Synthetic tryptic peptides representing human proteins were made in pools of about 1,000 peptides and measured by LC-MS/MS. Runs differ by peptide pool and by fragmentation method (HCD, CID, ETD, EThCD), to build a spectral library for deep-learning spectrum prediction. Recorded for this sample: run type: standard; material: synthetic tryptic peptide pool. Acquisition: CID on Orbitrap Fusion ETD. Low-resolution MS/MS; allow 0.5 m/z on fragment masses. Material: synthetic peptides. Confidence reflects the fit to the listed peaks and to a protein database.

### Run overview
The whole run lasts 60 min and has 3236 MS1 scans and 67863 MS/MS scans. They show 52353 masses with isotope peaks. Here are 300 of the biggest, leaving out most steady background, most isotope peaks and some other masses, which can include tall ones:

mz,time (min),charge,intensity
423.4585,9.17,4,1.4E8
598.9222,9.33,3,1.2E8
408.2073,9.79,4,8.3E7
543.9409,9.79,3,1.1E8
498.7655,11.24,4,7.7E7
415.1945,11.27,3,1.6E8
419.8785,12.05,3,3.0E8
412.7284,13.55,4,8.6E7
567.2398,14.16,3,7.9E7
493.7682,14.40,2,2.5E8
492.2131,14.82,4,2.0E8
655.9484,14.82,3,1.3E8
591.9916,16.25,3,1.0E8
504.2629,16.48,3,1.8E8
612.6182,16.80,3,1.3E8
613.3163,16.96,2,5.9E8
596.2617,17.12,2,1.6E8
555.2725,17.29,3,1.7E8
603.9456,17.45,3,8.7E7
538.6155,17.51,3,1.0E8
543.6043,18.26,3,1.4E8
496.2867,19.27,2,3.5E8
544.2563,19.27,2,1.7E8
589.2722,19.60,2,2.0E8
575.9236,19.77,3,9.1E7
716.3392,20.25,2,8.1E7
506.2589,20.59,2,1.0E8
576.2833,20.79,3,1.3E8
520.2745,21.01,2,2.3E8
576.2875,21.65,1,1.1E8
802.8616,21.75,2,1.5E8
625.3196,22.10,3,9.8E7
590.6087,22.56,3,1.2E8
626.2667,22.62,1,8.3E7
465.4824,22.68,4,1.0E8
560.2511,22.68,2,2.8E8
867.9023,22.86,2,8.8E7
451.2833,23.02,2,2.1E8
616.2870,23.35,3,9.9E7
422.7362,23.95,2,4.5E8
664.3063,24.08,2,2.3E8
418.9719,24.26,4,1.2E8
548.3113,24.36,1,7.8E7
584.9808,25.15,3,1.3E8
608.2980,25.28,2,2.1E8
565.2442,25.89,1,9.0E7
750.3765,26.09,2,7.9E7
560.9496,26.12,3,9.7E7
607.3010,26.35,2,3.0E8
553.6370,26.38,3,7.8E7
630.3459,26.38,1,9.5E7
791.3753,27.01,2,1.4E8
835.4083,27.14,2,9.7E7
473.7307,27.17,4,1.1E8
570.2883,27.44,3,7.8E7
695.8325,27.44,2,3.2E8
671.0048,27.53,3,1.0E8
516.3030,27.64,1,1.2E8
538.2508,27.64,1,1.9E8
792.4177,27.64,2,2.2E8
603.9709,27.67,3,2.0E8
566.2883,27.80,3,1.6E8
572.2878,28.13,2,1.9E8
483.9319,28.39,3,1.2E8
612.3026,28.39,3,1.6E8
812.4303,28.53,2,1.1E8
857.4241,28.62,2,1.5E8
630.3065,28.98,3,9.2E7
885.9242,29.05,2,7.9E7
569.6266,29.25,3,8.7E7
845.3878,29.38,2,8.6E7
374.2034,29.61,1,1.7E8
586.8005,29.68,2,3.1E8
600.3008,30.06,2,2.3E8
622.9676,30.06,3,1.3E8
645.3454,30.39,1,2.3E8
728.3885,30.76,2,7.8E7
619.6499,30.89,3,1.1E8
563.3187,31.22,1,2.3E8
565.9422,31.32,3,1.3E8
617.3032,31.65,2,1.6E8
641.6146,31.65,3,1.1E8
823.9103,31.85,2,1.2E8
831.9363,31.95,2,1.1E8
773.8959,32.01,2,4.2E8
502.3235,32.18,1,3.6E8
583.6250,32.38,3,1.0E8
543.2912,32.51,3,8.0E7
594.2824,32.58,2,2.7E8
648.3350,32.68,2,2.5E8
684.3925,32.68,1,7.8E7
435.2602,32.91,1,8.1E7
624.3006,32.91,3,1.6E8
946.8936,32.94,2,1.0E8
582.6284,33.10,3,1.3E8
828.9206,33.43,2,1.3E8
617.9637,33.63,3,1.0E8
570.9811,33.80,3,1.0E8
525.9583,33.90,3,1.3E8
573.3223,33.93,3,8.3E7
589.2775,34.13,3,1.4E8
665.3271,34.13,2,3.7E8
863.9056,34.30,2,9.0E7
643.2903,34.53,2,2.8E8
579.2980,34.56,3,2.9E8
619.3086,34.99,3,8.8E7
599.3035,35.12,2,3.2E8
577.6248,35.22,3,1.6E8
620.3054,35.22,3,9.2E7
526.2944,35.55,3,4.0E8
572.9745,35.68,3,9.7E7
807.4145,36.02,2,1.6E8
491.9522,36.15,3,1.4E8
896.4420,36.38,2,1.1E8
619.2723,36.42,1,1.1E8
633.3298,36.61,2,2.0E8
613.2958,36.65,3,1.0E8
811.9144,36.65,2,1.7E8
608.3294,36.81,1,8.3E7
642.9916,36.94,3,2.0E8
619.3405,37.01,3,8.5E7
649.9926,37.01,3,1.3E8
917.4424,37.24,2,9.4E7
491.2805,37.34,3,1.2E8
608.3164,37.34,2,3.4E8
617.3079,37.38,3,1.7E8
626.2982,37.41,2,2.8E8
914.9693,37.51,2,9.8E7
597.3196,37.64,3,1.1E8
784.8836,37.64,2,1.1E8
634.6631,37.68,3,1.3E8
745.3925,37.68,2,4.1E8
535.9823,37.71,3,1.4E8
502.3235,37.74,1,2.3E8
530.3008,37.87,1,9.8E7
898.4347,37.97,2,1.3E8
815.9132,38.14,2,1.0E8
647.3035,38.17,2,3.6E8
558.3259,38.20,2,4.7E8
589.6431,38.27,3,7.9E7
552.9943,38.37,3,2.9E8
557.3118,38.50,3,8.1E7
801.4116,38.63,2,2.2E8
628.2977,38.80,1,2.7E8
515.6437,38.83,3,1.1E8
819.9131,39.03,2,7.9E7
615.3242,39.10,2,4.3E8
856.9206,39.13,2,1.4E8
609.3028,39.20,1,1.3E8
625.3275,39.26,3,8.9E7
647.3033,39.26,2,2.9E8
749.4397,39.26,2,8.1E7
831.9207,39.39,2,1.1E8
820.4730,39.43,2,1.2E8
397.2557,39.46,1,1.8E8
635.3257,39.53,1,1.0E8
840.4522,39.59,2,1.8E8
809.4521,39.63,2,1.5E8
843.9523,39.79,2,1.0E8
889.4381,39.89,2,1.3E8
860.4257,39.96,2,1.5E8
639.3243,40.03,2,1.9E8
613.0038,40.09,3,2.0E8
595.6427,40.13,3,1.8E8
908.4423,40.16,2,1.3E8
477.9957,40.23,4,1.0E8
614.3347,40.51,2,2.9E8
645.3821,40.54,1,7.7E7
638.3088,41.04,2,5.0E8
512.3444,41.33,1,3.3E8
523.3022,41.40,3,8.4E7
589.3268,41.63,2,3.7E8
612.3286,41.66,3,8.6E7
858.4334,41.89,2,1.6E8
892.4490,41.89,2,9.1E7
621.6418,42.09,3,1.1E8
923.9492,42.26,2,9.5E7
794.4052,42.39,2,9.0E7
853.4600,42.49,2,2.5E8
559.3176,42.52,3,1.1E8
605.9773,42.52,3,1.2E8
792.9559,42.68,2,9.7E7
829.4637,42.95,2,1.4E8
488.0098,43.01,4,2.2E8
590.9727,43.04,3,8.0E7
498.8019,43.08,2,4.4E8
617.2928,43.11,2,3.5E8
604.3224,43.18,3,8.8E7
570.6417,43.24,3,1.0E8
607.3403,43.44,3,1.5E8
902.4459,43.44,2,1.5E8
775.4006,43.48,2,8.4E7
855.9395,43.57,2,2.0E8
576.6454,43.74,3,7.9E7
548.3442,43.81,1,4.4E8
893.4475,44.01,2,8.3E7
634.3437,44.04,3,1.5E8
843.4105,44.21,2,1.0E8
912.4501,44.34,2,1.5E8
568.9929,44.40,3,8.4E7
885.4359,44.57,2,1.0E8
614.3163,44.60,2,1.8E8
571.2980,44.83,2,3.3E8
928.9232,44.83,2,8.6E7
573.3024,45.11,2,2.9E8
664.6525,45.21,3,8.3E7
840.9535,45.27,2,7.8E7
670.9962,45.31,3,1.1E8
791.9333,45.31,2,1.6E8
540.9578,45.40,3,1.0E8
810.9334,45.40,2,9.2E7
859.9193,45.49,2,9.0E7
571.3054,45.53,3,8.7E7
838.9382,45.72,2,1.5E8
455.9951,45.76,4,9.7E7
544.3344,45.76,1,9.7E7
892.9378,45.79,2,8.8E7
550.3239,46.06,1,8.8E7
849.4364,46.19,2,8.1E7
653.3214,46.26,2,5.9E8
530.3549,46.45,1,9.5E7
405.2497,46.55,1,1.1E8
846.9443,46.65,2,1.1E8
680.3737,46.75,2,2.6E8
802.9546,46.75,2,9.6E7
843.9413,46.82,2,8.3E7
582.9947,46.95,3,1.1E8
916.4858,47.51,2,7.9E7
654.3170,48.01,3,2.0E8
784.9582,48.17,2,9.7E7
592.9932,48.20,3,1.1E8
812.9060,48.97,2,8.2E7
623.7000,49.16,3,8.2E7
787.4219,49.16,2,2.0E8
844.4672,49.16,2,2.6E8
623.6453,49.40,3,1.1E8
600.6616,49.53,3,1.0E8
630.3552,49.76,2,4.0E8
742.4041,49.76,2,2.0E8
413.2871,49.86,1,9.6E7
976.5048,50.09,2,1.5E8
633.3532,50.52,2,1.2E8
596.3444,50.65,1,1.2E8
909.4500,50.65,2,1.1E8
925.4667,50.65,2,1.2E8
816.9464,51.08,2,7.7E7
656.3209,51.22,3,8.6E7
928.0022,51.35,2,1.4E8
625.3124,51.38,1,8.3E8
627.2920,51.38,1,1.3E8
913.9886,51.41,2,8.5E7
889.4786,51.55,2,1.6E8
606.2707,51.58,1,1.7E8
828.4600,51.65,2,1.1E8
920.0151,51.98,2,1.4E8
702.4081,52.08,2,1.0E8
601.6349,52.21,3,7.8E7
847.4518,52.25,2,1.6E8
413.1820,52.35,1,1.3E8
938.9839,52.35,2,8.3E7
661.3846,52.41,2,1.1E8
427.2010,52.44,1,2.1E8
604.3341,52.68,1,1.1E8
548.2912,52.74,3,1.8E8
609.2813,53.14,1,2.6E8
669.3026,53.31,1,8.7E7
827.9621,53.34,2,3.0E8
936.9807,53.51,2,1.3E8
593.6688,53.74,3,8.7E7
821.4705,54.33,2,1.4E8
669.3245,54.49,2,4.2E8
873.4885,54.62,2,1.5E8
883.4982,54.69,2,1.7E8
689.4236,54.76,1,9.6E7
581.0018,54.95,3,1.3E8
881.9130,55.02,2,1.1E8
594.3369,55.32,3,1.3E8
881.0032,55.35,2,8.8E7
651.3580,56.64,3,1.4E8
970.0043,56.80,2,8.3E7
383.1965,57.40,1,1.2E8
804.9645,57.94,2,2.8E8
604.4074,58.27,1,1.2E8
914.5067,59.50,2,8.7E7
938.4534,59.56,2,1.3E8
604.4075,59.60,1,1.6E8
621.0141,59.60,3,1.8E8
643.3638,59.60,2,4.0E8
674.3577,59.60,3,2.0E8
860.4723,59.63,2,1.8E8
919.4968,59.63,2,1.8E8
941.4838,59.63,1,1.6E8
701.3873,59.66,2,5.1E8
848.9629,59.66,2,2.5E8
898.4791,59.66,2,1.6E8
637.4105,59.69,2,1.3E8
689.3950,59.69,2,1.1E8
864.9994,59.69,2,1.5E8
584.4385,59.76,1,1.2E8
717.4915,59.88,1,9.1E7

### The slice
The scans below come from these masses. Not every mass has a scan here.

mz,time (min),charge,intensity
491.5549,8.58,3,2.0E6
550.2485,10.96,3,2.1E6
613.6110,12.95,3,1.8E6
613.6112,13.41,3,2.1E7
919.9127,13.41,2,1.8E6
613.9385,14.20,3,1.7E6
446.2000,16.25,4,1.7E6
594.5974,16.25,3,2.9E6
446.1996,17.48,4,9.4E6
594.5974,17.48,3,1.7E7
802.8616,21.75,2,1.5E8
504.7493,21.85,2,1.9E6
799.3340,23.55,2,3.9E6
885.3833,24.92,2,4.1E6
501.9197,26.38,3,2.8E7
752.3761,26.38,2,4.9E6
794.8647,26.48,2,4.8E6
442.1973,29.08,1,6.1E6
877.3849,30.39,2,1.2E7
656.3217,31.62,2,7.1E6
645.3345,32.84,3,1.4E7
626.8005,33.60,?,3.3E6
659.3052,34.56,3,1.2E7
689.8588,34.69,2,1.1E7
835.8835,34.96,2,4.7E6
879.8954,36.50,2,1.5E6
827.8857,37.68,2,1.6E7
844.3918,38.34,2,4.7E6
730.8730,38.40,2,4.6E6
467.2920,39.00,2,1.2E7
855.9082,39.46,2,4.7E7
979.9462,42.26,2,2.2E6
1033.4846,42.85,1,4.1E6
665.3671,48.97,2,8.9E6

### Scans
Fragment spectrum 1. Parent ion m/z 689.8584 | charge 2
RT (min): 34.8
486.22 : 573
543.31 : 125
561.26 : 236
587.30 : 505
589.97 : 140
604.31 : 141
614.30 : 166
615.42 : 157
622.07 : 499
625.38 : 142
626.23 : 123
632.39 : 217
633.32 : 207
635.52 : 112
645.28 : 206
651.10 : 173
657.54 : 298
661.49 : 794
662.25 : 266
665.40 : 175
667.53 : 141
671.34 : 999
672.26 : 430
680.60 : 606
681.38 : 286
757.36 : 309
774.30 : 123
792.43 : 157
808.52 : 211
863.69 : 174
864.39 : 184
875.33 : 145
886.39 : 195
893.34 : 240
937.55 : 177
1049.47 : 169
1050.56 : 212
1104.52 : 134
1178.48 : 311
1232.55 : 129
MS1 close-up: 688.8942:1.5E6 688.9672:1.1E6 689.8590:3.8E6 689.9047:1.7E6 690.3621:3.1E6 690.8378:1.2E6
Fragment ions: 486.22 is y4, 587.30 is y5, 757.36 is y7, 886.39 is y8, 1049.47 is y9, 1178.48 is y10, 589.97 is y10²⁺, 622.07 is b5, 792.43 is b7, 893.34 is b8, 1232.55 is b11, 774.30 is b7-H2O, 875.33 is b8-H2O, 680.60 is precursor-H2O²⁺
Candidate sequences:
  TVEYEGITPELK: almost certain

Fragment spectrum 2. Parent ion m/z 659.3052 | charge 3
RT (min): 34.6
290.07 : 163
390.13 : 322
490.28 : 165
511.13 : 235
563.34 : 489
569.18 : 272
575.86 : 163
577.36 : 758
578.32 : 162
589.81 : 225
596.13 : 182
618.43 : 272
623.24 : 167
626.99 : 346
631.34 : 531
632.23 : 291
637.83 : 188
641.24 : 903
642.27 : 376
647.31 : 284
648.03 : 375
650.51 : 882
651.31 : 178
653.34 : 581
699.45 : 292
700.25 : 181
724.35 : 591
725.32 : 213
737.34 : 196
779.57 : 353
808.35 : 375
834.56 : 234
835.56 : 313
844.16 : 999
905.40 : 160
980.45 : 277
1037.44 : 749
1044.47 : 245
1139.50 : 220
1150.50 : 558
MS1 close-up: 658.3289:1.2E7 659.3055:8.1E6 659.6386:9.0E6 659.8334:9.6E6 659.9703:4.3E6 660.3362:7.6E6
Fragment ions: 490.28 is y4, 577.36 is y5, 724.35 is y6, 699.45 is y12²⁺, 779.57 is y13²⁺, 844.16 is y14²⁺, 290.07 is b2, 626.99 is b10²⁺, 653.34 is precursor-H2O³⁺, 578.32 is y5+i, 725.32 is y6+i
Candidate sequences:
  C(cam)EEC(cam)GKVFNQFSTLTR: highly likely

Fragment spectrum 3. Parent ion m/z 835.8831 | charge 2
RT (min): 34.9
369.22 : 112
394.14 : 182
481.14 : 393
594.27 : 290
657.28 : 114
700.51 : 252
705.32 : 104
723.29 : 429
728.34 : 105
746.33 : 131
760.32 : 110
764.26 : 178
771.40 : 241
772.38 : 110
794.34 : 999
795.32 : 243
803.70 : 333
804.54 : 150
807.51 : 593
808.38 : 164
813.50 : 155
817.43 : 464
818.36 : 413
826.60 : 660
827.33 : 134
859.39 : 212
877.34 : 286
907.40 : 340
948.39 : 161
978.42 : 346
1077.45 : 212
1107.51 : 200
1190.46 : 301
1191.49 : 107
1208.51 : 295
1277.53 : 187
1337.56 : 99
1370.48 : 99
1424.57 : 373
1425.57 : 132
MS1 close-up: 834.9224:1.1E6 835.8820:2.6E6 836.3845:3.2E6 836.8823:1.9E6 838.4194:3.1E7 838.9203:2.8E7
Fragment ions: 394.14 is y3, 481.14 is y4, 594.27 is y5, 723.29 is y6, 794.34 is y7, 907.40 is y8, 978.42 is y9, 1107.51 is y10, 1208.51 is y11, 1337.56 is y12, 1424.57 is y13, 764.26 is b7, 877.34 is b8, 948.39 is b9, 1077.45 is b10, 1190.46 is b11, 1277.53 is b12, 705.32 is y6-H2O, 746.33 is b7-H2O, 859.39 is b8-H2O, 826.60 is precursor-H2O²⁺, 795.32 is y7+i, 1425.57 is y13+i
Candidate sequences:
  M(ox)VSETEAIAELSC(cam)SK: almost certain

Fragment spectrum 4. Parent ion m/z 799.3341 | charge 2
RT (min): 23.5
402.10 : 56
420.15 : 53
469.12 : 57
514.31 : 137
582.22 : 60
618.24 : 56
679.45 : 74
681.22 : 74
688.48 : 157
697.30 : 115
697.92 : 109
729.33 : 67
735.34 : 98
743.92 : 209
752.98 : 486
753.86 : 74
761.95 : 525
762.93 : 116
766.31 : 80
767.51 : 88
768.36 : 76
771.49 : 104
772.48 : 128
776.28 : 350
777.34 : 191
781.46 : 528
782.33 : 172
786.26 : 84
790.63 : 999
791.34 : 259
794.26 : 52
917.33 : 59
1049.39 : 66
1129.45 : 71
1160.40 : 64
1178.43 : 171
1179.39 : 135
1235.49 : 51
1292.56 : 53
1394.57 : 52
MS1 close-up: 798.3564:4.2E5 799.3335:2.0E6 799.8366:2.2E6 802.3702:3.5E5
Fragment ions: 420.15 is y5, 917.33 is y10, 1129.45 is y12, 469.12 is b4, 681.22 is b6, 794.26 is b7, 1049.39 is b10, 1178.43 is b11, 1235.49 is b12, 618.24 is b12²⁺, 1292.56 is b13, 697.30 is b14²⁺, 761.95 is b15²⁺, 402.10 is y5-H2O, 786.26 is y9-H2O, 776.28 is b7-H2O, 1160.40 is b11-H2O, 688.48 is b14-H2O²⁺, 752.98 is b15-H2O²⁺, 766.31 is a7, 790.63 is precursor-H2O²⁺, 777.34 is b7-H2O+i, 1179.39 is b11+i
Candidate sequences:
  EDSHPDLPGTEGGTEG: almost certain

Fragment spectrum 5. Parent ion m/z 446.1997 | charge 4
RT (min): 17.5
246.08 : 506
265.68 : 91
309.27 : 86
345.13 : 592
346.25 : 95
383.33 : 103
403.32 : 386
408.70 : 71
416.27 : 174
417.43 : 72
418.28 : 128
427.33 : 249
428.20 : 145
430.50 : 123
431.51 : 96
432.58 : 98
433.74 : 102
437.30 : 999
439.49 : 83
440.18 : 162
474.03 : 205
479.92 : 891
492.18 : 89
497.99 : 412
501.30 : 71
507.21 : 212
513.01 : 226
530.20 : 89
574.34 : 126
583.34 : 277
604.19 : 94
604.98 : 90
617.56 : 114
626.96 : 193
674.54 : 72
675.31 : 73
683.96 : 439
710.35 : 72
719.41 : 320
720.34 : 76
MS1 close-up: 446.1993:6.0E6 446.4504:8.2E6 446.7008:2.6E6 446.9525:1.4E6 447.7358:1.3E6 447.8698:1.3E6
Fragment ions: 246.08 is y2, 345.13 is y3, 416.27 is y4, 530.20 is y5, 265.68 is y5²⁺, 309.27 is y6²⁺, 583.34 is b10²⁺, 626.96 is b11²⁺, 683.96 is b12²⁺, 719.41 is b13²⁺, 479.92 is b13³⁺, 574.34 is b10-H2O²⁺, 710.35 is b13-H2O²⁺
Candidate sequences:
  EAHGHWEC(cam)SASNAVAR: highly likely

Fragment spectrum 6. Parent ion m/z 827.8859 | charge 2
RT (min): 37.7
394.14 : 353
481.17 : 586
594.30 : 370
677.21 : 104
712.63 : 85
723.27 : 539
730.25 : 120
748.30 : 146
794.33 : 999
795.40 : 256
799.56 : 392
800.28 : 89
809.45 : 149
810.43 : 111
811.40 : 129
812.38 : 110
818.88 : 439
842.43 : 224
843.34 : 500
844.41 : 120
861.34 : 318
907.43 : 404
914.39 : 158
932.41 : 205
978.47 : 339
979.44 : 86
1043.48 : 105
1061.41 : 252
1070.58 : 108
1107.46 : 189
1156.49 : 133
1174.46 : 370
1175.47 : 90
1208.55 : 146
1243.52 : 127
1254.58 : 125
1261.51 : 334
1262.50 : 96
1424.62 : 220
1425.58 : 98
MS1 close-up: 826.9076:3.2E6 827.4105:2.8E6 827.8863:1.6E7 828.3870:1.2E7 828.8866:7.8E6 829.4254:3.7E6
Against scan 3, this peptide measures about 15.99 Da lighter. Shared peaks include scan 3's y5, y6, y7, y8, y9, y10, y11 and y13. Shifted by that mass: scan 3's b7 to 748.30, b8 to 861.34, b9 to 932.41, b10 to 1061.41, b11 to 1174.46.
Fragment ions: 394.14 is y3, 481.17 is y4, 594.30 is y5, 723.27 is y6, 794.33 is y7, 907.43 is y8, 978.47 is y9, 1107.46 is y10, 1208.55 is y11, 1424.62 is y13, 677.21 is b6, 748.30 is b7, 861.34 is b8, 932.41 is b9, 1061.41 is b10, 1174.46 is b11, 1261.51 is b12, 730.25 is b7-H2O, 843.34 is b8-H2O, 914.39 is b9-H2O, 1043.48 is b10-H2O, 1156.49 is b11-H2O, 1243.52 is b12-H2O, 818.88 is precursor-H2O²⁺, 795.40 is y7+i, 844.41 is b8-H2O+i, 979.44 is y9+i, 1175.47 is b11+i, 1262.50 is b12+i, 1425.58 is y13+i
Candidate sequences:
  MVSETEAIAELSC(cam)SK: almost certain

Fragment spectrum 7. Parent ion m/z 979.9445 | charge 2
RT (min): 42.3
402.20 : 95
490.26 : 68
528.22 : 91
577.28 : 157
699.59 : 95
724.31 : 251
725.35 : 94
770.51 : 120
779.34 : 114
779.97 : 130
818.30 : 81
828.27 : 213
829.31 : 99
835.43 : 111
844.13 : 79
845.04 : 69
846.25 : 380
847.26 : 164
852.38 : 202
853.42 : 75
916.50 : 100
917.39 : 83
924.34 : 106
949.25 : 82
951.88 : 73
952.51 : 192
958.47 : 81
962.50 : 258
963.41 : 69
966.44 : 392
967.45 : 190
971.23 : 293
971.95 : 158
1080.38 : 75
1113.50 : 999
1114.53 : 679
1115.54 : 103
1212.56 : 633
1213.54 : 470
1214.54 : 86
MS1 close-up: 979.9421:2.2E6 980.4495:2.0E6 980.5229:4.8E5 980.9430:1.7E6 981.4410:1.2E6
Compared with scan 2, the neutral mass is about 17.02 Da lighter. Recurring here: scan 2's y4, y5, y6, y12²⁺, y13²⁺ and y14²⁺.
Fragment ions: 490.26 is y4, 577.28 is y5, 724.31 is y6, 852.38 is y7, 966.44 is y8, 1113.50 is y9, 1212.56 is y10, 699.59 is y12²⁺, 779.34 is y13²⁺, 844.13 is y14²⁺, 846.25 is b7, 770.51 is y13-H2O²⁺, 828.27 is b7-H2O, 818.30 is a7, 725.35 is y6+i, 847.26 is b7+i, 853.42 is y7+i, 967.45 is y8+i, 1114.53 is y9+i, 1213.54 is y10+i
Candidate sequences:
  C(pyrocam)EEC(cam)GKVFNQFSTLTR: more likely than not

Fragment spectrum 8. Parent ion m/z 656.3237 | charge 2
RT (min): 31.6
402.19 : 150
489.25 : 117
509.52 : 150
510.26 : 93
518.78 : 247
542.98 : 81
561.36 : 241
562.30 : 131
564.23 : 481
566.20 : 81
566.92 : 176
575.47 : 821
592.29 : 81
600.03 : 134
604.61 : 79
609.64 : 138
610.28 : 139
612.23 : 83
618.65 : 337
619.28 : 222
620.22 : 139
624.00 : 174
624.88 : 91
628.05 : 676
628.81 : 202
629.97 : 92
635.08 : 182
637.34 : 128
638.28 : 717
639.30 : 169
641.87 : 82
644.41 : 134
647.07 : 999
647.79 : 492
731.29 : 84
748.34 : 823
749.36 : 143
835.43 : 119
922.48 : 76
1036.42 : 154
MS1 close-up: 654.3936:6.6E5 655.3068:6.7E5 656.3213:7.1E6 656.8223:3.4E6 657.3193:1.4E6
Fragment ions: 748.34 is y8, 835.43 is b8, 922.48 is b9, 1036.42 is b10, 575.47 is b11²⁺, 564.23 is y6 or b5, 731.29 is b7-NH3 or y8-NH3, 647.07 is precursor-H2O²⁺, 749.36 is y8+i
Candidate sequences:
  C(cam)GKAFAISSNLSG: almost certain

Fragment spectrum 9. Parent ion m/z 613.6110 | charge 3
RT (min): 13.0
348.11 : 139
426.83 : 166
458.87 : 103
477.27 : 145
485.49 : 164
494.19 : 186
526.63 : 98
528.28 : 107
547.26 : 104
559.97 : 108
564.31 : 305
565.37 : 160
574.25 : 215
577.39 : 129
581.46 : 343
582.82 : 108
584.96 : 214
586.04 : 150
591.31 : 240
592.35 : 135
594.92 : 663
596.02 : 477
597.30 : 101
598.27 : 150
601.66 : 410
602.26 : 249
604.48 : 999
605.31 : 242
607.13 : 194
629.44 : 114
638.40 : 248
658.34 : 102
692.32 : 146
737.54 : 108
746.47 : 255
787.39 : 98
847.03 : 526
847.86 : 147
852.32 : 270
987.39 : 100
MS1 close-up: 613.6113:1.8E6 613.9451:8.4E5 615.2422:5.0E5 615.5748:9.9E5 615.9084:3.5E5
Fragment ions: 348.11 is y3, 477.27 is y4, 564.31 is y5, 692.32 is y6, 852.32 is y7, 426.83 is y7²⁺, 526.63 is y9²⁺, 591.31 is y10²⁺, 658.34 is b6, 787.39 is b7, 458.87 is b8²⁺, 987.39 is b9, 494.19 is b9²⁺, 574.25 is b10²⁺, 638.40 is b11²⁺, 746.47 is b13²⁺, 847.03 is b15²⁺, 547.26 is y5-NH3, 528.28 is b5-NH3, 485.49 is b9-H2O²⁺, 629.44 is b11-H2O²⁺, 737.54 is b13-H2O²⁺
Candidate sequences:
  KQNSSIEEAC(cam)QSESNK: almost certain

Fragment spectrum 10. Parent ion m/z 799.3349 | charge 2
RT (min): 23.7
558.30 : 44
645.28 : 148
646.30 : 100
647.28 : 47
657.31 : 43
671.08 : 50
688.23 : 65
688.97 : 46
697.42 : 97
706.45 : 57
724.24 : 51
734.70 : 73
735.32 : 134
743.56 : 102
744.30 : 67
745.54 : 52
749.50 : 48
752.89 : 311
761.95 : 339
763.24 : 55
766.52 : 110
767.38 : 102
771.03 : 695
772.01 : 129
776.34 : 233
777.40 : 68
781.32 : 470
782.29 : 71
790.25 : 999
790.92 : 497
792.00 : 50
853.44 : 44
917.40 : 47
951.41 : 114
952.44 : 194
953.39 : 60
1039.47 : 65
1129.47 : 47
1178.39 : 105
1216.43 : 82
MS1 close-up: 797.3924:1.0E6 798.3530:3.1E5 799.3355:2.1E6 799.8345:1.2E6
Same precursor as scan 4 and at about the same time. Recurring here: scan 4's b11, b14²⁺, b15²⁺, y10 and y12.
Fragment ions: 917.40 is y10, 1129.47 is y12, 1178.39 is b11, 697.42 is b14²⁺, 761.95 is b15²⁺, 776.34 is b7-H2O, 766.52 is a7, 790.25 is precursor-H2O²⁺, 777.40 is b7-H2O+i
Candidate sequences:
  EDSHPDLPGTEGGTEG: highly likely

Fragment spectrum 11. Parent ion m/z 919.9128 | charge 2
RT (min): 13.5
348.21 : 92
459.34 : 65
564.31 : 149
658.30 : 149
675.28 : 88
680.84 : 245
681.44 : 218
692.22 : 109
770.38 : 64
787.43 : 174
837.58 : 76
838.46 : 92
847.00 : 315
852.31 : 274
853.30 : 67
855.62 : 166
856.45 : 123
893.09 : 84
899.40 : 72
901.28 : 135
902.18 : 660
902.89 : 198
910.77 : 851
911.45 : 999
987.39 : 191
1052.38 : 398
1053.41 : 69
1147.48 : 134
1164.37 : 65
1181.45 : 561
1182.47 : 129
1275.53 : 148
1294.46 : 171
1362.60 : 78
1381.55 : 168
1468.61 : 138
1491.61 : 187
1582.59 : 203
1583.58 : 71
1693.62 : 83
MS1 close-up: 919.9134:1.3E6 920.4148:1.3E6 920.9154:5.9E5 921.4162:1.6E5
The same neutral mass as scan 9, in a different charge state and at about the same time. Recurring here: scan 9's b6, b7, b9, y3, y5, y6 and y7.
Fragment ions: 348.21 is y3, 564.31 is y5, 692.22 is y6, 852.31 is y7, 1052.38 is y9, 1181.45 is y10, 1294.46 is y11, 1381.55 is y12, 1468.61 is y13, 1582.59 is y14, 658.30 is b6, 787.43 is b7, 987.39 is b9, 1147.48 is b10, 1275.53 is b11, 1362.60 is b12, 1491.61 is b13, 675.28 is y6-NH3, 1164.37 is y10-NH3, 1693.62 is y15-NH3, 770.38 is b7-NH3, 899.40 is b8-NH3, 847.00 is b15²⁺ or y15-H2O²⁺, 910.77 is precursor-H2O²⁺, 853.30 is y7+i, 1053.41 is y9+i, 1182.47 is y10+i, 1583.58 is y14+i
Candidate sequences:
  KQNSSIEEAC(cam)QSESNK: almost certain

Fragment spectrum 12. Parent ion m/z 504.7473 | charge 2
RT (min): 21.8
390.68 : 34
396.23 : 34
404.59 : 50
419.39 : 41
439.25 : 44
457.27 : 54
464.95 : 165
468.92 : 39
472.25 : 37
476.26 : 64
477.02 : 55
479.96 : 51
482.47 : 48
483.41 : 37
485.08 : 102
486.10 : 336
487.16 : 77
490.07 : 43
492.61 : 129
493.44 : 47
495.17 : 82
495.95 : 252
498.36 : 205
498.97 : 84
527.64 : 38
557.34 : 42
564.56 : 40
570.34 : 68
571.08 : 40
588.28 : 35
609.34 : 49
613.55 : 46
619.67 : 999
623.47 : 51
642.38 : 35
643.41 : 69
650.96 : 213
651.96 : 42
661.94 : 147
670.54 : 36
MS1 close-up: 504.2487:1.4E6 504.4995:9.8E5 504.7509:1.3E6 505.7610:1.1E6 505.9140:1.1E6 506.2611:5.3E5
Fragment ions: no ion series assigned
Candidate sequences: unknown

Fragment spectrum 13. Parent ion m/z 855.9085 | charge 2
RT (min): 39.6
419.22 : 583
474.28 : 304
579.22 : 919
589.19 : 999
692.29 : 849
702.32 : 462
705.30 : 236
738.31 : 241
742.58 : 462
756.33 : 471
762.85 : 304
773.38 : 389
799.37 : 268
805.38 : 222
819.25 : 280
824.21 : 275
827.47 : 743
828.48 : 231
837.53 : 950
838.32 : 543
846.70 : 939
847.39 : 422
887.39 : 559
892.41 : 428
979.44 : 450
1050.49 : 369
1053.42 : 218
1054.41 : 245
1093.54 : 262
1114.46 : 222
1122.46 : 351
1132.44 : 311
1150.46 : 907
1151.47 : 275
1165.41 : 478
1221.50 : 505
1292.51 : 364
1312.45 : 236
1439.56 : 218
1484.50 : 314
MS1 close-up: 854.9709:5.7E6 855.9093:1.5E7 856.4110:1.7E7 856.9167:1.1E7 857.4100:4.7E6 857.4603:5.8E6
Fragment ions: 474.28 is y4, 589.19 is y5, 702.32 is y6, 773.38 is y7, 887.39 is y8, 1050.49 is y9, 1165.41 is y10, 1312.45 is y11, 1484.50 is y13, 799.37 is y14²⁺, 824.21 is b7, 1122.46 is b10, 705.30 is y12-H2O²⁺, 846.70 is precursor-H2O²⁺
Candidate sequences:
  ILGDFDYNAIDNANR: almost certain

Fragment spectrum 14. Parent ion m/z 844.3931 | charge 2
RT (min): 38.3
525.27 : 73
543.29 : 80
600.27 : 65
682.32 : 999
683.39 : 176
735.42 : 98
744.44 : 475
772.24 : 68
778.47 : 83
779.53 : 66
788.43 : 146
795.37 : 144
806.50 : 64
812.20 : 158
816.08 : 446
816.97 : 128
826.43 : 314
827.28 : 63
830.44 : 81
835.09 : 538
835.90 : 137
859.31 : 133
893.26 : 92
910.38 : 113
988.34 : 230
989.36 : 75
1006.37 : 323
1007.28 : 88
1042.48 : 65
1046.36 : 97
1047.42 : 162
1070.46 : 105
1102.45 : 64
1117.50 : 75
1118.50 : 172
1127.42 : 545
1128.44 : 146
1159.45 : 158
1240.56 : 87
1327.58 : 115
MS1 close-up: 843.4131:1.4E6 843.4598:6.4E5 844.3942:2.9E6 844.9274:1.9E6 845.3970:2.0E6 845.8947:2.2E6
Fragment ions: 682.32 is y6, 795.37 is y7, 910.38 is y8, 1070.46 is y9, 1127.42 is y10, 1240.56 is y11, 1327.58 is y12, 744.44 is y13²⁺, 893.26 is b8, 1006.37 is b9, 543.29 is b5-H2O, 600.27 is b6-H2O, 988.34 is b9-H2O, 735.42 is b13²⁺ or y13-H2O²⁺, 835.09 is precursor-H2O²⁺, 683.39 is y6+i, 1007.28 is b9+i, 1128.44 is y10+i
Candidate sequences:
  SIC(cam)SLGC(cam)DLPQTHSL: almost certain

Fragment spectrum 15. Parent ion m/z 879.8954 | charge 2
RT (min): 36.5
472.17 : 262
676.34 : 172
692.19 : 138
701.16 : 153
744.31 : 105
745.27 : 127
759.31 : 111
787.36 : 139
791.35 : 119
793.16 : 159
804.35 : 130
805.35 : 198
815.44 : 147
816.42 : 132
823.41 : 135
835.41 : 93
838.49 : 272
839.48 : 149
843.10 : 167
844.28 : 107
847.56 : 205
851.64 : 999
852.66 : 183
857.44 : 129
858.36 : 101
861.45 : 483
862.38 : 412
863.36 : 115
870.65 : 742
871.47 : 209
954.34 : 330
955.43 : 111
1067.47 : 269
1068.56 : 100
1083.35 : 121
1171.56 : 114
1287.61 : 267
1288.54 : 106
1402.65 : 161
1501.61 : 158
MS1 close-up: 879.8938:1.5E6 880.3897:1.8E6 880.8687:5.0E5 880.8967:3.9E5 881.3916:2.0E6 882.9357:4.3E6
Fragment ions: 676.34 is y5, 791.35 is y6, 954.34 is y7, 1067.47 is y8, 1287.61 is y10, 1402.65 is y11, 1501.61 is y12, 472.17 is b4, 692.19 is b6, 805.35 is b7, 1083.35 is b9, 787.36 is b7-H2O, 870.65 is precursor-H2O²⁺, 955.43 is y7+i, 1068.56 is y8+i, 1288.54 is y10+i
Candidate sequences:
  PC(cam)VDGYIYDQNTWK: almost certain

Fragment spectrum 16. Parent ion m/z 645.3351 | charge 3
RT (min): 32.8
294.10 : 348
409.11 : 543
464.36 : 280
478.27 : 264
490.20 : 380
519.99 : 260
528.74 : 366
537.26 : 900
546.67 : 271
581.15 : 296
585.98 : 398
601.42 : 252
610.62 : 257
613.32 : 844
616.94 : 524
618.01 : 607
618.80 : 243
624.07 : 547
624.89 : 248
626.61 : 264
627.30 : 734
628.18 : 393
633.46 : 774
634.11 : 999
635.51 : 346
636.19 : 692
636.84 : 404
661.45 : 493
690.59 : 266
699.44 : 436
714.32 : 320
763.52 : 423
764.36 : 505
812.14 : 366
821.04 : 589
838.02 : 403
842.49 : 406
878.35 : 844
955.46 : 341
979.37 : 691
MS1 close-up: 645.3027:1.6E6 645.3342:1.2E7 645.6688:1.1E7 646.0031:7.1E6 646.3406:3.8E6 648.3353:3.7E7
Fragment ions: 294.10 is y2, 409.11 is y3, 537.26 is y4, 764.36 is y6, 878.35 is y7, 979.37 is y8, 490.20 is y8²⁺, 546.67 is y9²⁺, 610.62 is y10²⁺, 661.45 is y11²⁺, 613.32 is b5, 714.32 is b6, 842.49 is b7, 955.46 is b8, 478.27 is b8²⁺, 528.74 is b9²⁺, 585.98 is b10²⁺, 699.44 is b12²⁺, 763.52 is b13²⁺, 821.04 is b14²⁺, 519.99 is b9-H2O²⁺, 690.59 is b12-H2O²⁺
Candidate sequences:
  LKEEITQLTNNLQDM(ox)K: almost certain

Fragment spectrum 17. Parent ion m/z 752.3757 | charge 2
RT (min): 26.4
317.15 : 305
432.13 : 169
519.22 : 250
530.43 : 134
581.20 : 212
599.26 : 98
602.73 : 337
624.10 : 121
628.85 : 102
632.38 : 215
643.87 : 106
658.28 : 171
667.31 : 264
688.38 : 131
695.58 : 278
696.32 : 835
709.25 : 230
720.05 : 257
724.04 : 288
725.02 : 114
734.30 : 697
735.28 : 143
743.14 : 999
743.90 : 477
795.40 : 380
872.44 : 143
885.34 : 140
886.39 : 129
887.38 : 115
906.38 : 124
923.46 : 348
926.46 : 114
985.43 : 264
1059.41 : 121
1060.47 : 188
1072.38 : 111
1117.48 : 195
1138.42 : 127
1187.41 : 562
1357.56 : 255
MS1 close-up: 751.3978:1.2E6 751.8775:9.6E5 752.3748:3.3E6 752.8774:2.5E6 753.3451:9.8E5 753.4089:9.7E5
Fragment ions: 317.15 is y3, 432.13 is y4, 519.22 is y5, 632.38 is y6, 795.40 is y7, 923.46 is y8, 1060.47 is y9, 1117.48 is y10, 602.73 is y11²⁺, 667.31 is y12²⁺, 696.32 is y13²⁺, 581.20 is b6, 709.25 is b7, 872.44 is b8, 985.43 is b9, 1072.38 is b10, 1187.41 is b11, 1357.56 is b13, 906.38 is y8-NH3, 658.28 is y12-H2O²⁺, 743.14 is precursor-H2O²⁺
Candidate sequences:
  LGESGHQYLSDGLK: almost certain

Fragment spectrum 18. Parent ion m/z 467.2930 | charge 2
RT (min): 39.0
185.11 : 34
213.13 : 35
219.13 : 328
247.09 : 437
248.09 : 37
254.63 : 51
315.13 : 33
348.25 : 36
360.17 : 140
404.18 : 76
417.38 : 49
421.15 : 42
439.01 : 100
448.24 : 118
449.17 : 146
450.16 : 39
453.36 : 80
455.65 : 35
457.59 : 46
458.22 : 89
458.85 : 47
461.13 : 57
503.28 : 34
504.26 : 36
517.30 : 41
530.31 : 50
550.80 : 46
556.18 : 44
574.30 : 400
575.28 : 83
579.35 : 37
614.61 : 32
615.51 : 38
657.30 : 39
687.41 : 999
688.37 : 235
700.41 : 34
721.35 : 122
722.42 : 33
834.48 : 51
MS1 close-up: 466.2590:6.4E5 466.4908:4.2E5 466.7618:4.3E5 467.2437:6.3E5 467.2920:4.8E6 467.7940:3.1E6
Fragment ions: 404.18 is y4, 517.30 is y5, 574.30 is y6, 687.41 is y7, 834.48 is y8, 247.09 is b2, 360.17 is b3, 530.31 is b5, 700.41 is b7, 315.13 is y3-H2O, 219.13 is a2, 458.22 is precursor-H2O²⁺, 575.28 is y6+i, 688.37 is y7+i
Candidate sequences:
  VFLGIAVSK: almost certain

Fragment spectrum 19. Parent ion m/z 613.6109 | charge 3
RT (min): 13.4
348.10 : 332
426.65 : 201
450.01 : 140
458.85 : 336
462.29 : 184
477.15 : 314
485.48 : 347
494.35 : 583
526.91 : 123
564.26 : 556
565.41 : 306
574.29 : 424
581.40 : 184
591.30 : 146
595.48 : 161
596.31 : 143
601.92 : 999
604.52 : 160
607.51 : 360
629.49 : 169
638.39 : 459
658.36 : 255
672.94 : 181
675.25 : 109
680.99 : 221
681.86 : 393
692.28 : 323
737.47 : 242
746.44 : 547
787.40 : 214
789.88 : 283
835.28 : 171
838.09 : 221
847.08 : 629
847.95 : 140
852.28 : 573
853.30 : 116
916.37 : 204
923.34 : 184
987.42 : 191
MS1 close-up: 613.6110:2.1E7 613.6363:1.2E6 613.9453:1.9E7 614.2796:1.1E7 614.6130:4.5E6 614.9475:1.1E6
The same neutral mass as scan 11, at another charge and at about the same time. The peaks in common include that scan's b6, b7, b9, y3, y5, y6 and y7.
Fragment ions: 348.10 is y3, 477.15 is y4, 564.26 is y5, 692.28 is y6, 852.28 is y7, 426.65 is y7²⁺, 923.34 is y8, 462.29 is y8²⁺, 526.91 is y9²⁺, 591.30 is y10²⁺, 658.36 is b6, 787.40 is b7, 916.37 is b8, 458.85 is b8²⁺, 987.42 is b9, 494.35 is b9²⁺, 574.29 is b10²⁺, 638.39 is b11²⁺, 681.86 is b12²⁺, 746.44 is b13²⁺, 789.88 is b14²⁺, 847.08 is b15²⁺, 675.25 is y6-NH3, 835.28 is y7-NH3, 672.94 is b12-H2O²⁺, 737.47 is b13-H2O²⁺, 607.51 is precursor-H2O³⁺, 853.30 is y7+i
Candidate sequences:
  KQNSSIEEAC(cam)QSESNK: almost certain

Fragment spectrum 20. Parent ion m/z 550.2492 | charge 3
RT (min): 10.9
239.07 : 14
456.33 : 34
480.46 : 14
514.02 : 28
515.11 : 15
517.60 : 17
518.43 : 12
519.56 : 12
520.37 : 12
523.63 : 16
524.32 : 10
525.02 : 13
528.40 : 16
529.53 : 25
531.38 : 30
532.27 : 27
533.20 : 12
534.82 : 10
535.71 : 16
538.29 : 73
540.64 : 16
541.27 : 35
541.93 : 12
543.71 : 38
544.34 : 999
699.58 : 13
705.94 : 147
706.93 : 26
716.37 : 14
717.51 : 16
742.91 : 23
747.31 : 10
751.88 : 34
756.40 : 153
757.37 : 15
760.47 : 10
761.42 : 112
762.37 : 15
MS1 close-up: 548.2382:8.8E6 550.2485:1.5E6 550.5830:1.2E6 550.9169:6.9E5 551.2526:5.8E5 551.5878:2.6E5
Fragment ions: 705.94 is y12²⁺, 756.40 is y13²⁺, 751.88 is b13²⁺, 742.91 is b13-H2O²⁺, 544.34 is precursor-H2O³⁺
Candidate sequences:
  HTGERPYAC(cam)AQC(cam)AK: highly likely

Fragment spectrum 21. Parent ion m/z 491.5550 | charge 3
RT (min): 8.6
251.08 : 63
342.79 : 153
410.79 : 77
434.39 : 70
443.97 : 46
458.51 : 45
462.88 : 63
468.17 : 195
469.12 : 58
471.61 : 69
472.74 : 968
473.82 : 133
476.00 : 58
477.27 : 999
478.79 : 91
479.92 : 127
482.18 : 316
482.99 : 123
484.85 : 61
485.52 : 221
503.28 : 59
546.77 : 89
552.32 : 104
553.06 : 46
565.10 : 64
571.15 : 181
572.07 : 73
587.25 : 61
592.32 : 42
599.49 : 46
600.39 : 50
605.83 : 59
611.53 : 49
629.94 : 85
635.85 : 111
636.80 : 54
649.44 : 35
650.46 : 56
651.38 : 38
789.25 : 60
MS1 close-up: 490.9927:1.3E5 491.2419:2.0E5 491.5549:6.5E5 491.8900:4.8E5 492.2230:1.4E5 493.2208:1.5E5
Fragment ions: 587.25 is y5, 342.79 is y6²⁺, 503.28 is y9²⁺, 600.39 is y11²⁺, 472.74 is y13³⁺, 468.17 is b5, 565.10 is b6, 789.25 is b8, 485.52 is precursor-H2O³⁺, 469.12 is b5+i
Candidate sequences:
  GSEGHPSHPPAEDR: almost certain

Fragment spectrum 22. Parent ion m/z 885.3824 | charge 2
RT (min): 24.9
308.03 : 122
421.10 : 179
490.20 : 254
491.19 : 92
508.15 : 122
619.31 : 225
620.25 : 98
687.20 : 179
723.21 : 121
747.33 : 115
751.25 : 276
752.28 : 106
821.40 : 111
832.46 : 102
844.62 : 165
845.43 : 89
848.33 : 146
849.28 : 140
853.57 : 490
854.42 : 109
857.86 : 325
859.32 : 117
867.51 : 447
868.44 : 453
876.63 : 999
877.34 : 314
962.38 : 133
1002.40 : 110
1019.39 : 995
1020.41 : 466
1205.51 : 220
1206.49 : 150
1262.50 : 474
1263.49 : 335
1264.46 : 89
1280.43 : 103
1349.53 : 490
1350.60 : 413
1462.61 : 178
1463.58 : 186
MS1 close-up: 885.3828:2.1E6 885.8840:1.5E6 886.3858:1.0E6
Fragment ions: 490.20 is y5, 619.31 is y6, 747.33 is y7, 848.33 is y8, 962.38 is y9, 1019.39 is y10, 1205.51 is y11, 1262.50 is y12, 1349.53 is y13, 1462.61 is y14, 308.03 is b2, 421.10 is b3, 508.15 is b4, 751.25 is b6, 1280.43 is b11, 1002.40 is y10-NH3, 723.21 is a6, 876.63 is precursor-H2O²⁺, 877.34 is precursor-NH3²⁺, 491.19 is y5+i, 620.25 is y6+i, 752.28 is b6+i, 1020.41 is y10+i, 1206.49 is y11+i, 1263.49 is y12+i, 1350.60 is y13+i, 1463.58 is y14+i
Candidate sequences:
  C(cam)M(ox)ISGWGNTQEGNATK: almost certain

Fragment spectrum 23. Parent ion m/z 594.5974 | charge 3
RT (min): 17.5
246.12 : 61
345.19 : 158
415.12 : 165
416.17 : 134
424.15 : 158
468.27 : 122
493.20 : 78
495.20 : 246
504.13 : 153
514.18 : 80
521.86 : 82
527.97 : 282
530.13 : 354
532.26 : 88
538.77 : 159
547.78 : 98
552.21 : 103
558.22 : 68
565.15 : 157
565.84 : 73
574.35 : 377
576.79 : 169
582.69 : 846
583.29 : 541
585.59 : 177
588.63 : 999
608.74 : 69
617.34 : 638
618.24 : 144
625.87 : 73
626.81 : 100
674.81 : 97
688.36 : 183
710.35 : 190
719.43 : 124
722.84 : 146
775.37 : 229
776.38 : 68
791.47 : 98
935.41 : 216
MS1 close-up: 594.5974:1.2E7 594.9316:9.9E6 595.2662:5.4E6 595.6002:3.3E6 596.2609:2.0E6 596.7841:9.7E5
The same neutral mass as scan 5, in a different charge state and at about the same time. The peaks in common include that scan's b10²⁺, b11²⁺, b13²⁺, y2, y3 and y5.
Fragment ions: 246.12 is y2, 345.19 is y3, 530.13 is y5, 617.34 is y6, 688.36 is y7, 775.37 is y8, 935.41 is y9, 468.27 is y9²⁺, 625.87 is y11²⁺, 722.84 is y13²⁺, 791.47 is y14²⁺, 527.97 is y14³⁺, 532.26 is b5, 424.15 is b7²⁺, 504.13 is b8²⁺, 547.78 is b9²⁺, 583.29 is b10²⁺, 626.81 is b11²⁺, 719.43 is b13²⁺, 514.18 is b5-H2O, 495.20 is b8-H2O²⁺, 538.77 is b9-H2O²⁺, 574.35 is b10-H2O²⁺, 674.81 is b12-H2O²⁺, 710.35 is b13-H2O²⁺, 588.63 is precursor-H2O³⁺, 618.24 is y6+i, 776.38 is y8+i
Candidate sequences:
  EAHGHWEC(cam)SASNAVAR: almost certain

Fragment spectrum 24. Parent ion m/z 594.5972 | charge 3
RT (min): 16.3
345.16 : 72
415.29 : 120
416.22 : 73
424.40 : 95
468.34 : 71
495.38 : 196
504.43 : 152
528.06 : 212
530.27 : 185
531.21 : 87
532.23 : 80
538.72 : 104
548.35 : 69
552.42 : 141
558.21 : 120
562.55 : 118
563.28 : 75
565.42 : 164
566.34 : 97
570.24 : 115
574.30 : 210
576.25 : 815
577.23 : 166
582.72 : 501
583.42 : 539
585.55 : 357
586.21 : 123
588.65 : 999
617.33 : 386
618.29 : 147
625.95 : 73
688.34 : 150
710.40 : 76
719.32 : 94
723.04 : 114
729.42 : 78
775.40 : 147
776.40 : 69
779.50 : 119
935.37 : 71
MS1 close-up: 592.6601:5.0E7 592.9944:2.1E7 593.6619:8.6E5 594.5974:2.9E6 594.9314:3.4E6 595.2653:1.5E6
Same neutral mass as scan 5, in a different charge state. Shared peaks include scan 5's b10²⁺, b13²⁺, y3 and y5.
Fragment ions: 345.16 is y3, 530.27 is y5, 617.33 is y6, 688.34 is y7, 775.40 is y8, 935.37 is y9, 468.34 is y9²⁺, 625.95 is y11²⁺, 723.04 is y13²⁺, 528.06 is y14³⁺, 424.40 is b7²⁺, 504.43 is b8²⁺, 583.42 is b10²⁺, 719.32 is b13²⁺, 495.38 is b8-H2O²⁺, 538.72 is b9-H2O²⁺, 574.30 is b10-H2O²⁺, 710.40 is b13-H2O²⁺, 588.65 is precursor-H2O³⁺, 531.21 is y5+i, 618.29 is y6+i, 776.40 is y8+i
Candidate sequences:
  EAHGHWEC(cam)SASNAVAR: almost certain

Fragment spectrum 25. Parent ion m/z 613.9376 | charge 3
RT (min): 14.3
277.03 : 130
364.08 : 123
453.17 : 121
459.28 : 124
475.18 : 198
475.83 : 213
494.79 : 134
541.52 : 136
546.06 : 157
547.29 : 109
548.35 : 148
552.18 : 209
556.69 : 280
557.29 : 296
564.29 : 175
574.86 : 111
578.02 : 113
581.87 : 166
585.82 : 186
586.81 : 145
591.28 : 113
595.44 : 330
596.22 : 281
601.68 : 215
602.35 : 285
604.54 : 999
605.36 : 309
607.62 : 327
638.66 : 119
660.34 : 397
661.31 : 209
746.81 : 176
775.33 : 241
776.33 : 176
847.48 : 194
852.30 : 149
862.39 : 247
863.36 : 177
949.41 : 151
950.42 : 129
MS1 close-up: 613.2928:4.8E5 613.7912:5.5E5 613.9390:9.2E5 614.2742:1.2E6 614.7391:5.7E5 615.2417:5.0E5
Relative to scan 9, this peptide measures about 0.98 Da heavier. The peaks in common include that scan's b13²⁺, y5, y7 and y10²⁺.
Fragment ions: 564.29 is y5, 852.30 is y7, 591.28 is y10²⁺, 494.79 is b9²⁺, 574.86 is b10²⁺, 746.81 is b13²⁺, 459.28 is b4 or b8²⁺, 638.66 is b11²⁺ or y11-H2O²⁺, 847.48 is b15²⁺ or y15-H2O²⁺
Candidate sequences:
  KQN(deam)SSIEEAC(cam)QSESNK: more likely than not
  KQ(deam)NSSIEEAC(cam)QSESNK: less likely
The peaks do not settle the modification site.

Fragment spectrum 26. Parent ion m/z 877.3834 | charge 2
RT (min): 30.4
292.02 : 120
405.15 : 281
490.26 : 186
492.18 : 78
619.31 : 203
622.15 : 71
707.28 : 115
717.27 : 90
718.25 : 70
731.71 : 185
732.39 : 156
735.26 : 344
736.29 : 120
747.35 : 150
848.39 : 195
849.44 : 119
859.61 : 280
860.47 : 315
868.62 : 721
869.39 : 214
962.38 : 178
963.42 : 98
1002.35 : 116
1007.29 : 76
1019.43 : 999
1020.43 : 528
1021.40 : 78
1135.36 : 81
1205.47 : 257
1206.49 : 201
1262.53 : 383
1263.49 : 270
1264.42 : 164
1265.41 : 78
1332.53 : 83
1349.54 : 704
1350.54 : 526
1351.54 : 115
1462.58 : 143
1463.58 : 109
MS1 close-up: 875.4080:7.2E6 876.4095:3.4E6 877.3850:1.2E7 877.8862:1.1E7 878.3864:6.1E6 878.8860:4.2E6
Compared with scan 22, this peptide measures about 16.00 Da lighter. Shared peaks include that scan's y7, y8, y9, y10, y11, y12, y13 and y14. Shifted by that mass: that scan's b2 to 292.02, b3 to 405.15, b4 to 492.18, b6 to 735.26.
Fragment ions: 490.26 is y5, 619.31 is y6, 747.35 is y7, 848.39 is y8, 962.38 is y9, 1019.43 is y10, 1205.47 is y11, 1262.53 is y12, 1349.54 is y13, 1462.58 is y14, 731.71 is y14²⁺, 292.02 is b2, 405.15 is b3, 492.18 is b4, 735.26 is b6, 1007.29 is b9, 1135.36 is b10, 1002.35 is y10-NH3, 1332.53 is y13-NH3, 717.27 is b6-H2O, 707.28 is a6, 868.62 is precursor-H2O²⁺, 736.29 is b6+i, 849.44 is y8+i, 963.42 is y9+i, 1020.43 is y10+i, 1206.49 is y11+i, 1263.49 is y12+i, 1350.54 is y13+i, 1463.58 is y14+i
Candidate sequences:
  C(cam)MISGWGNTQEGNATK: almost certain

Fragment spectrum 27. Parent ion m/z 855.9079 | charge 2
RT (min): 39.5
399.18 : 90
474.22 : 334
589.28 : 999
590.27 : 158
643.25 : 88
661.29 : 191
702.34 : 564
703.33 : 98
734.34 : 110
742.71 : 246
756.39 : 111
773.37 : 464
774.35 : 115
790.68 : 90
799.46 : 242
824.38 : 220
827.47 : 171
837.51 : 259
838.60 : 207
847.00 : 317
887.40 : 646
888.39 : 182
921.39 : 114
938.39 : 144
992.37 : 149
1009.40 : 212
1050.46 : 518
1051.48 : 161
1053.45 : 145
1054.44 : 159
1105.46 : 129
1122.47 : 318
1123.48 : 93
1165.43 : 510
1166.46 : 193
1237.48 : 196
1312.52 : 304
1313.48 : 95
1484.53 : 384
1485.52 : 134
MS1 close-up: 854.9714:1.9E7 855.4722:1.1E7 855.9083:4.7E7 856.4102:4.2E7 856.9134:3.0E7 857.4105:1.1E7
The same precursor as scan 13 and at about the same time. The peaks in common include that scan's y6, y7, y8, y9, y10, y11, y13 and y14²⁺.
Fragment ions: 474.22 is y4, 589.28 is y5, 702.34 is y6, 773.37 is y7, 887.40 is y8, 1050.46 is y9, 1165.43 is y10, 1312.52 is y11, 1484.53 is y13, 742.71 is y13²⁺, 799.46 is y14²⁺, 399.18 is b4, 661.29 is b6, 824.38 is b7, 938.39 is b8, 1009.40 is b9, 1122.47 is b10, 1237.48 is b11, 756.39 is y7-NH3, 643.25 is b6-H2O, 921.39 is b8-NH3, 992.37 is b9-NH3, 1105.46 is b10-NH3, 847.00 is precursor-H2O²⁺, 590.27 is y5+i, 703.33 is y6+i, 774.35 is y7+i, 888.39 is y8+i, 1051.48 is y9+i, 1123.48 is b10+i, 1166.46 is y10+i, 1313.48 is y11+i, 1485.52 is y13+i
Candidate sequences:
  ILGDFDYNAIDNANR: almost certain

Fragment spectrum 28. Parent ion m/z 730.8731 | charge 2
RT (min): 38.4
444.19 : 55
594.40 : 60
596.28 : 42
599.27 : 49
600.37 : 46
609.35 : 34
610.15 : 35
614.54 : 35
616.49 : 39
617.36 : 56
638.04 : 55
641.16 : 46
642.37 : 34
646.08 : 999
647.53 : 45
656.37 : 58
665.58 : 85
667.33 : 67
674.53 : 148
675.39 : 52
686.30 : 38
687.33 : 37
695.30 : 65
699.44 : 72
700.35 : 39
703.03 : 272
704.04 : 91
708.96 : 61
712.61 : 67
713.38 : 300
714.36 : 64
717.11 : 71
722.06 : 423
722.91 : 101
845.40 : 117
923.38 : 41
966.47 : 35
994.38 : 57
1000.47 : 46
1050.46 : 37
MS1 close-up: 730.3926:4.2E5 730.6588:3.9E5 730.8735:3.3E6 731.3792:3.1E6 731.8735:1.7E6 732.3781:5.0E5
Fragment ions: no ion series assigned
Candidate sequences: no confident match

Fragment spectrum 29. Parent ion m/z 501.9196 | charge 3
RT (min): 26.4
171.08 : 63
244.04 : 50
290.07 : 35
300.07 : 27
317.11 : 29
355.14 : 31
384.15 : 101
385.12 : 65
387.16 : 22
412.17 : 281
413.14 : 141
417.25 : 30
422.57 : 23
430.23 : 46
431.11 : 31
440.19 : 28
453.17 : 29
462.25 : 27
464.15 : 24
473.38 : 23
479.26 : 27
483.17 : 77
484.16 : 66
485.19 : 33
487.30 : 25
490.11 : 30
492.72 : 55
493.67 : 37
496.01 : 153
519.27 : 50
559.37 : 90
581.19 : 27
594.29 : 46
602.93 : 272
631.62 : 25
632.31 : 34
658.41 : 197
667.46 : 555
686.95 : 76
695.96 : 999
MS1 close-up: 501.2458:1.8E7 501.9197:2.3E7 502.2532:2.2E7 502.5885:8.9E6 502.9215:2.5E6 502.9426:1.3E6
The same neutral mass as scan 17, at another charge and at about the same time. Shared peaks include scan 17's b6, y3, y5, y6, y11²⁺, y12²⁺ and y13²⁺.
Fragment ions: 317.11 is y3, 519.27 is y5, 632.31 is y6, 462.25 is y8²⁺, 559.37 is y10²⁺, 602.93 is y11²⁺, 667.46 is y12²⁺, 695.96 is y13²⁺, 171.08 is b2, 387.16 is b4, 581.19 is b6, 355.14 is b7²⁺, 658.41 is y12-H2O²⁺, 496.01 is precursor-H2O³⁺
Candidate sequences:
  LGESGHQYLSDGLK: almost certain

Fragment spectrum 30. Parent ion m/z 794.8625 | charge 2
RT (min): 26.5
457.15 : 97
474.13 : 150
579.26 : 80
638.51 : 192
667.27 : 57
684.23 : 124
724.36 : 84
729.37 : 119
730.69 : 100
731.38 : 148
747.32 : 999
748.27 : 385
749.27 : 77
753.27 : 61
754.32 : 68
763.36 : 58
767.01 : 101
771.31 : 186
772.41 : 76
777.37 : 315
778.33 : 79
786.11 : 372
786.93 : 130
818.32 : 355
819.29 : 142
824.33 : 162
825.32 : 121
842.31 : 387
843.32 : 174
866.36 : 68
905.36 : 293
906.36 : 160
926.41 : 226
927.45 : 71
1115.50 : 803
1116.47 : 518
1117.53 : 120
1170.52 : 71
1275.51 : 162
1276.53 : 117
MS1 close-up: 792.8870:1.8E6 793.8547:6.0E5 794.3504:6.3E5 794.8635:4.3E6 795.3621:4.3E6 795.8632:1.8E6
Fragment ions: 579.26 is y5, 747.32 is y7, 818.32 is y8, 905.36 is y9, 1115.50 is y11, 1275.51 is y12, 638.51 is y12²⁺, 730.69 is y14²⁺, 474.13 is b5, 684.23 is b7, 771.31 is b8, 842.31 is b9, 729.37 is y7-H2O, 457.15 is b5-NH3, 667.27 is b7-NH3, 753.27 is b8-H2O, 754.32 is b8-NH3, 824.33 is b9-H2O, 786.11 is precursor-H2O²⁺, 748.27 is y7+i, 772.41 is b8+i, 819.29 is y8+i, 843.32 is b9+i, 906.36 is y9+i, 1116.47 is y11+i, 1276.53 is y12+i
Candidate sequences:
  GAGQC(cam)PLSAPAGTMDR: highly likely

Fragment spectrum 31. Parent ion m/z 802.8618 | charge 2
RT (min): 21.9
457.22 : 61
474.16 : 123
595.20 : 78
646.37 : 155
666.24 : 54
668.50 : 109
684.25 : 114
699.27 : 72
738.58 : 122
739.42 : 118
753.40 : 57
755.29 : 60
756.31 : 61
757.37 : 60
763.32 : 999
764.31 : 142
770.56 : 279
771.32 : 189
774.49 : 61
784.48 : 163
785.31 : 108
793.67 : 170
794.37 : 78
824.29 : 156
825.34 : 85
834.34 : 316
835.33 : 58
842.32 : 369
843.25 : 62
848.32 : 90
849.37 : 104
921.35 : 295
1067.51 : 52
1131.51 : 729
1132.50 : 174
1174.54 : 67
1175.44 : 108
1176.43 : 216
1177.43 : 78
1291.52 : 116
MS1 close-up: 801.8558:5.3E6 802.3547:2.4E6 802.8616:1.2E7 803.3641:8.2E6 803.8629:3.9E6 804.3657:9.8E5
Compared with scan 30, this peptide measures about 16.00 Da heavier. Recurring here: scan 30's b5, b7, b8 and b9. Shifted by that mass: scan 30's y5 to 595.20, y7 to 763.32, y8 to 834.34, y9 to 921.35, y11 to 1131.51.
Fragment ions: 595.20 is y5, 763.32 is y7, 834.34 is y8, 921.35 is y9, 1131.51 is y11, 1291.52 is y12, 646.37 is y12²⁺, 774.49 is y15²⁺, 474.16 is b5, 684.25 is b7, 771.32 is b8, 842.32 is b9, 1067.51 is b12, 457.22 is b5-NH3, 753.40 is b8-H2O, 824.29 is b9-H2O, 793.67 is precursor-H2O²⁺, 764.31 is y7+i, 835.33 is y8+i, 843.25 is b9+i, 1132.50 is y11+i
Candidate sequences:
  GAGQC(cam)PLSAPAGTM(ox)DR: almost certain

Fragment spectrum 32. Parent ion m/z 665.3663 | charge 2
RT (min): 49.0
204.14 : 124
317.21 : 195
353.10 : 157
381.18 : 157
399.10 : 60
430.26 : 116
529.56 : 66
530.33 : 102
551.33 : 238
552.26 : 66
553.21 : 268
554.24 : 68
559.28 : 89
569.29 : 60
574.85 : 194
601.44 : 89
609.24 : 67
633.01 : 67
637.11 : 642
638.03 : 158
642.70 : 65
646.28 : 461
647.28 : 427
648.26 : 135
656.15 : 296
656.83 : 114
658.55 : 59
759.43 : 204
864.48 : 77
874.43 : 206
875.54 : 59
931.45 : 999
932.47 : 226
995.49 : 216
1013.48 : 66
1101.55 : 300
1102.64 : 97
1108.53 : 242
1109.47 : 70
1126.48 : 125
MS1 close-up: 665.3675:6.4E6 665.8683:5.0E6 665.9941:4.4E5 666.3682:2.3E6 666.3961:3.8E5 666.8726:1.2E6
Fragment ions: 204.14 is y2, 317.21 is y3, 430.26 is y4, 559.28 is y5, 646.28 is y6, 759.43 is y7, 874.43 is y8, 931.45 is y9, 1101.55 is y11, 551.33 is y11²⁺, 399.10 is b4, 1013.48 is b10, 1126.48 is b11, 381.18 is b4-H2O, 553.21 is b6-H2O, 995.49 is b10-H2O, 1108.53 is b11-H2O, 656.15 is precursor-H2O²⁺, 875.54 is y8+i, 932.47 is y9+i, 1102.64 is y11+i, 1109.47 is b11-H2O+i
Candidate sequences:
  EVGLGDLSEIIGK: almost certain

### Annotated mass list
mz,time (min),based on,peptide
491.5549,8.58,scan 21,GSEGHPSHPPAEDR
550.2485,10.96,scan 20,HTGERPYAC(cam)AQC(cam)AK
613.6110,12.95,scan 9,KQNSSIEEAC(cam)QSESNK
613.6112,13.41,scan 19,KQNSSIEEAC(cam)QSESNK
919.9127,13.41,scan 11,KQNSSIEEAC(cam)QSESNK
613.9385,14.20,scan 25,KQN(deam)SSIEEAC(cam)QSESNK (site uncertain)
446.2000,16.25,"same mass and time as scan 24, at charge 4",EAHGHWEC(cam)SASNAVAR
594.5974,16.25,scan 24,EAHGHWEC(cam)SASNAVAR
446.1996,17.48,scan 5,EAHGHWEC(cam)SASNAVAR
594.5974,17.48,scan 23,EAHGHWEC(cam)SASNAVAR
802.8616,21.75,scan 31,GAGQC(cam)PLSAPAGTM(ox)DR
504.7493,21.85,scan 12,unknown
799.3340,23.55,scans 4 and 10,EDSHPDLPGTEGGTEG
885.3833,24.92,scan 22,C(cam)M(ox)ISGWGNTQEGNATK
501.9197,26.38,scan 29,LGESGHQYLSDGLK
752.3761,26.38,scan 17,LGESGHQYLSDGLK
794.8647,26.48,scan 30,GAGQC(cam)PLSAPAGTMDR
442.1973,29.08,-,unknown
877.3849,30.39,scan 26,C(cam)MISGWGNTQEGNATK
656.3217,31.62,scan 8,C(cam)GKAFAISSNLSG
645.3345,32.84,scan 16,LKEEITQLTNNLQDM(ox)K
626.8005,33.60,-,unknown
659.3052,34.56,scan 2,C(cam)EEC(cam)GKVFNQFSTLTR
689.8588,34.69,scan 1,TVEYEGITPELK
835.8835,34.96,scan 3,M(ox)VSETEAIAELSC(cam)SK
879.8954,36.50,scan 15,PC(cam)VDGYIYDQNTWK
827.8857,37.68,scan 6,MVSETEAIAELSC(cam)SK
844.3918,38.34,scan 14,SIC(cam)SLGC(cam)DLPQTHSL
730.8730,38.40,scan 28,unknown
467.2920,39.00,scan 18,VFLGIAVSK
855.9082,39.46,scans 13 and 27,ILGDFDYNAIDNANR
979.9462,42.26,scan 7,C(pyrocam)EEC(cam)GKVFNQFSTLTR (uncertain)
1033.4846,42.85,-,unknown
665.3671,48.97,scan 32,EVGLGDLSEIIGK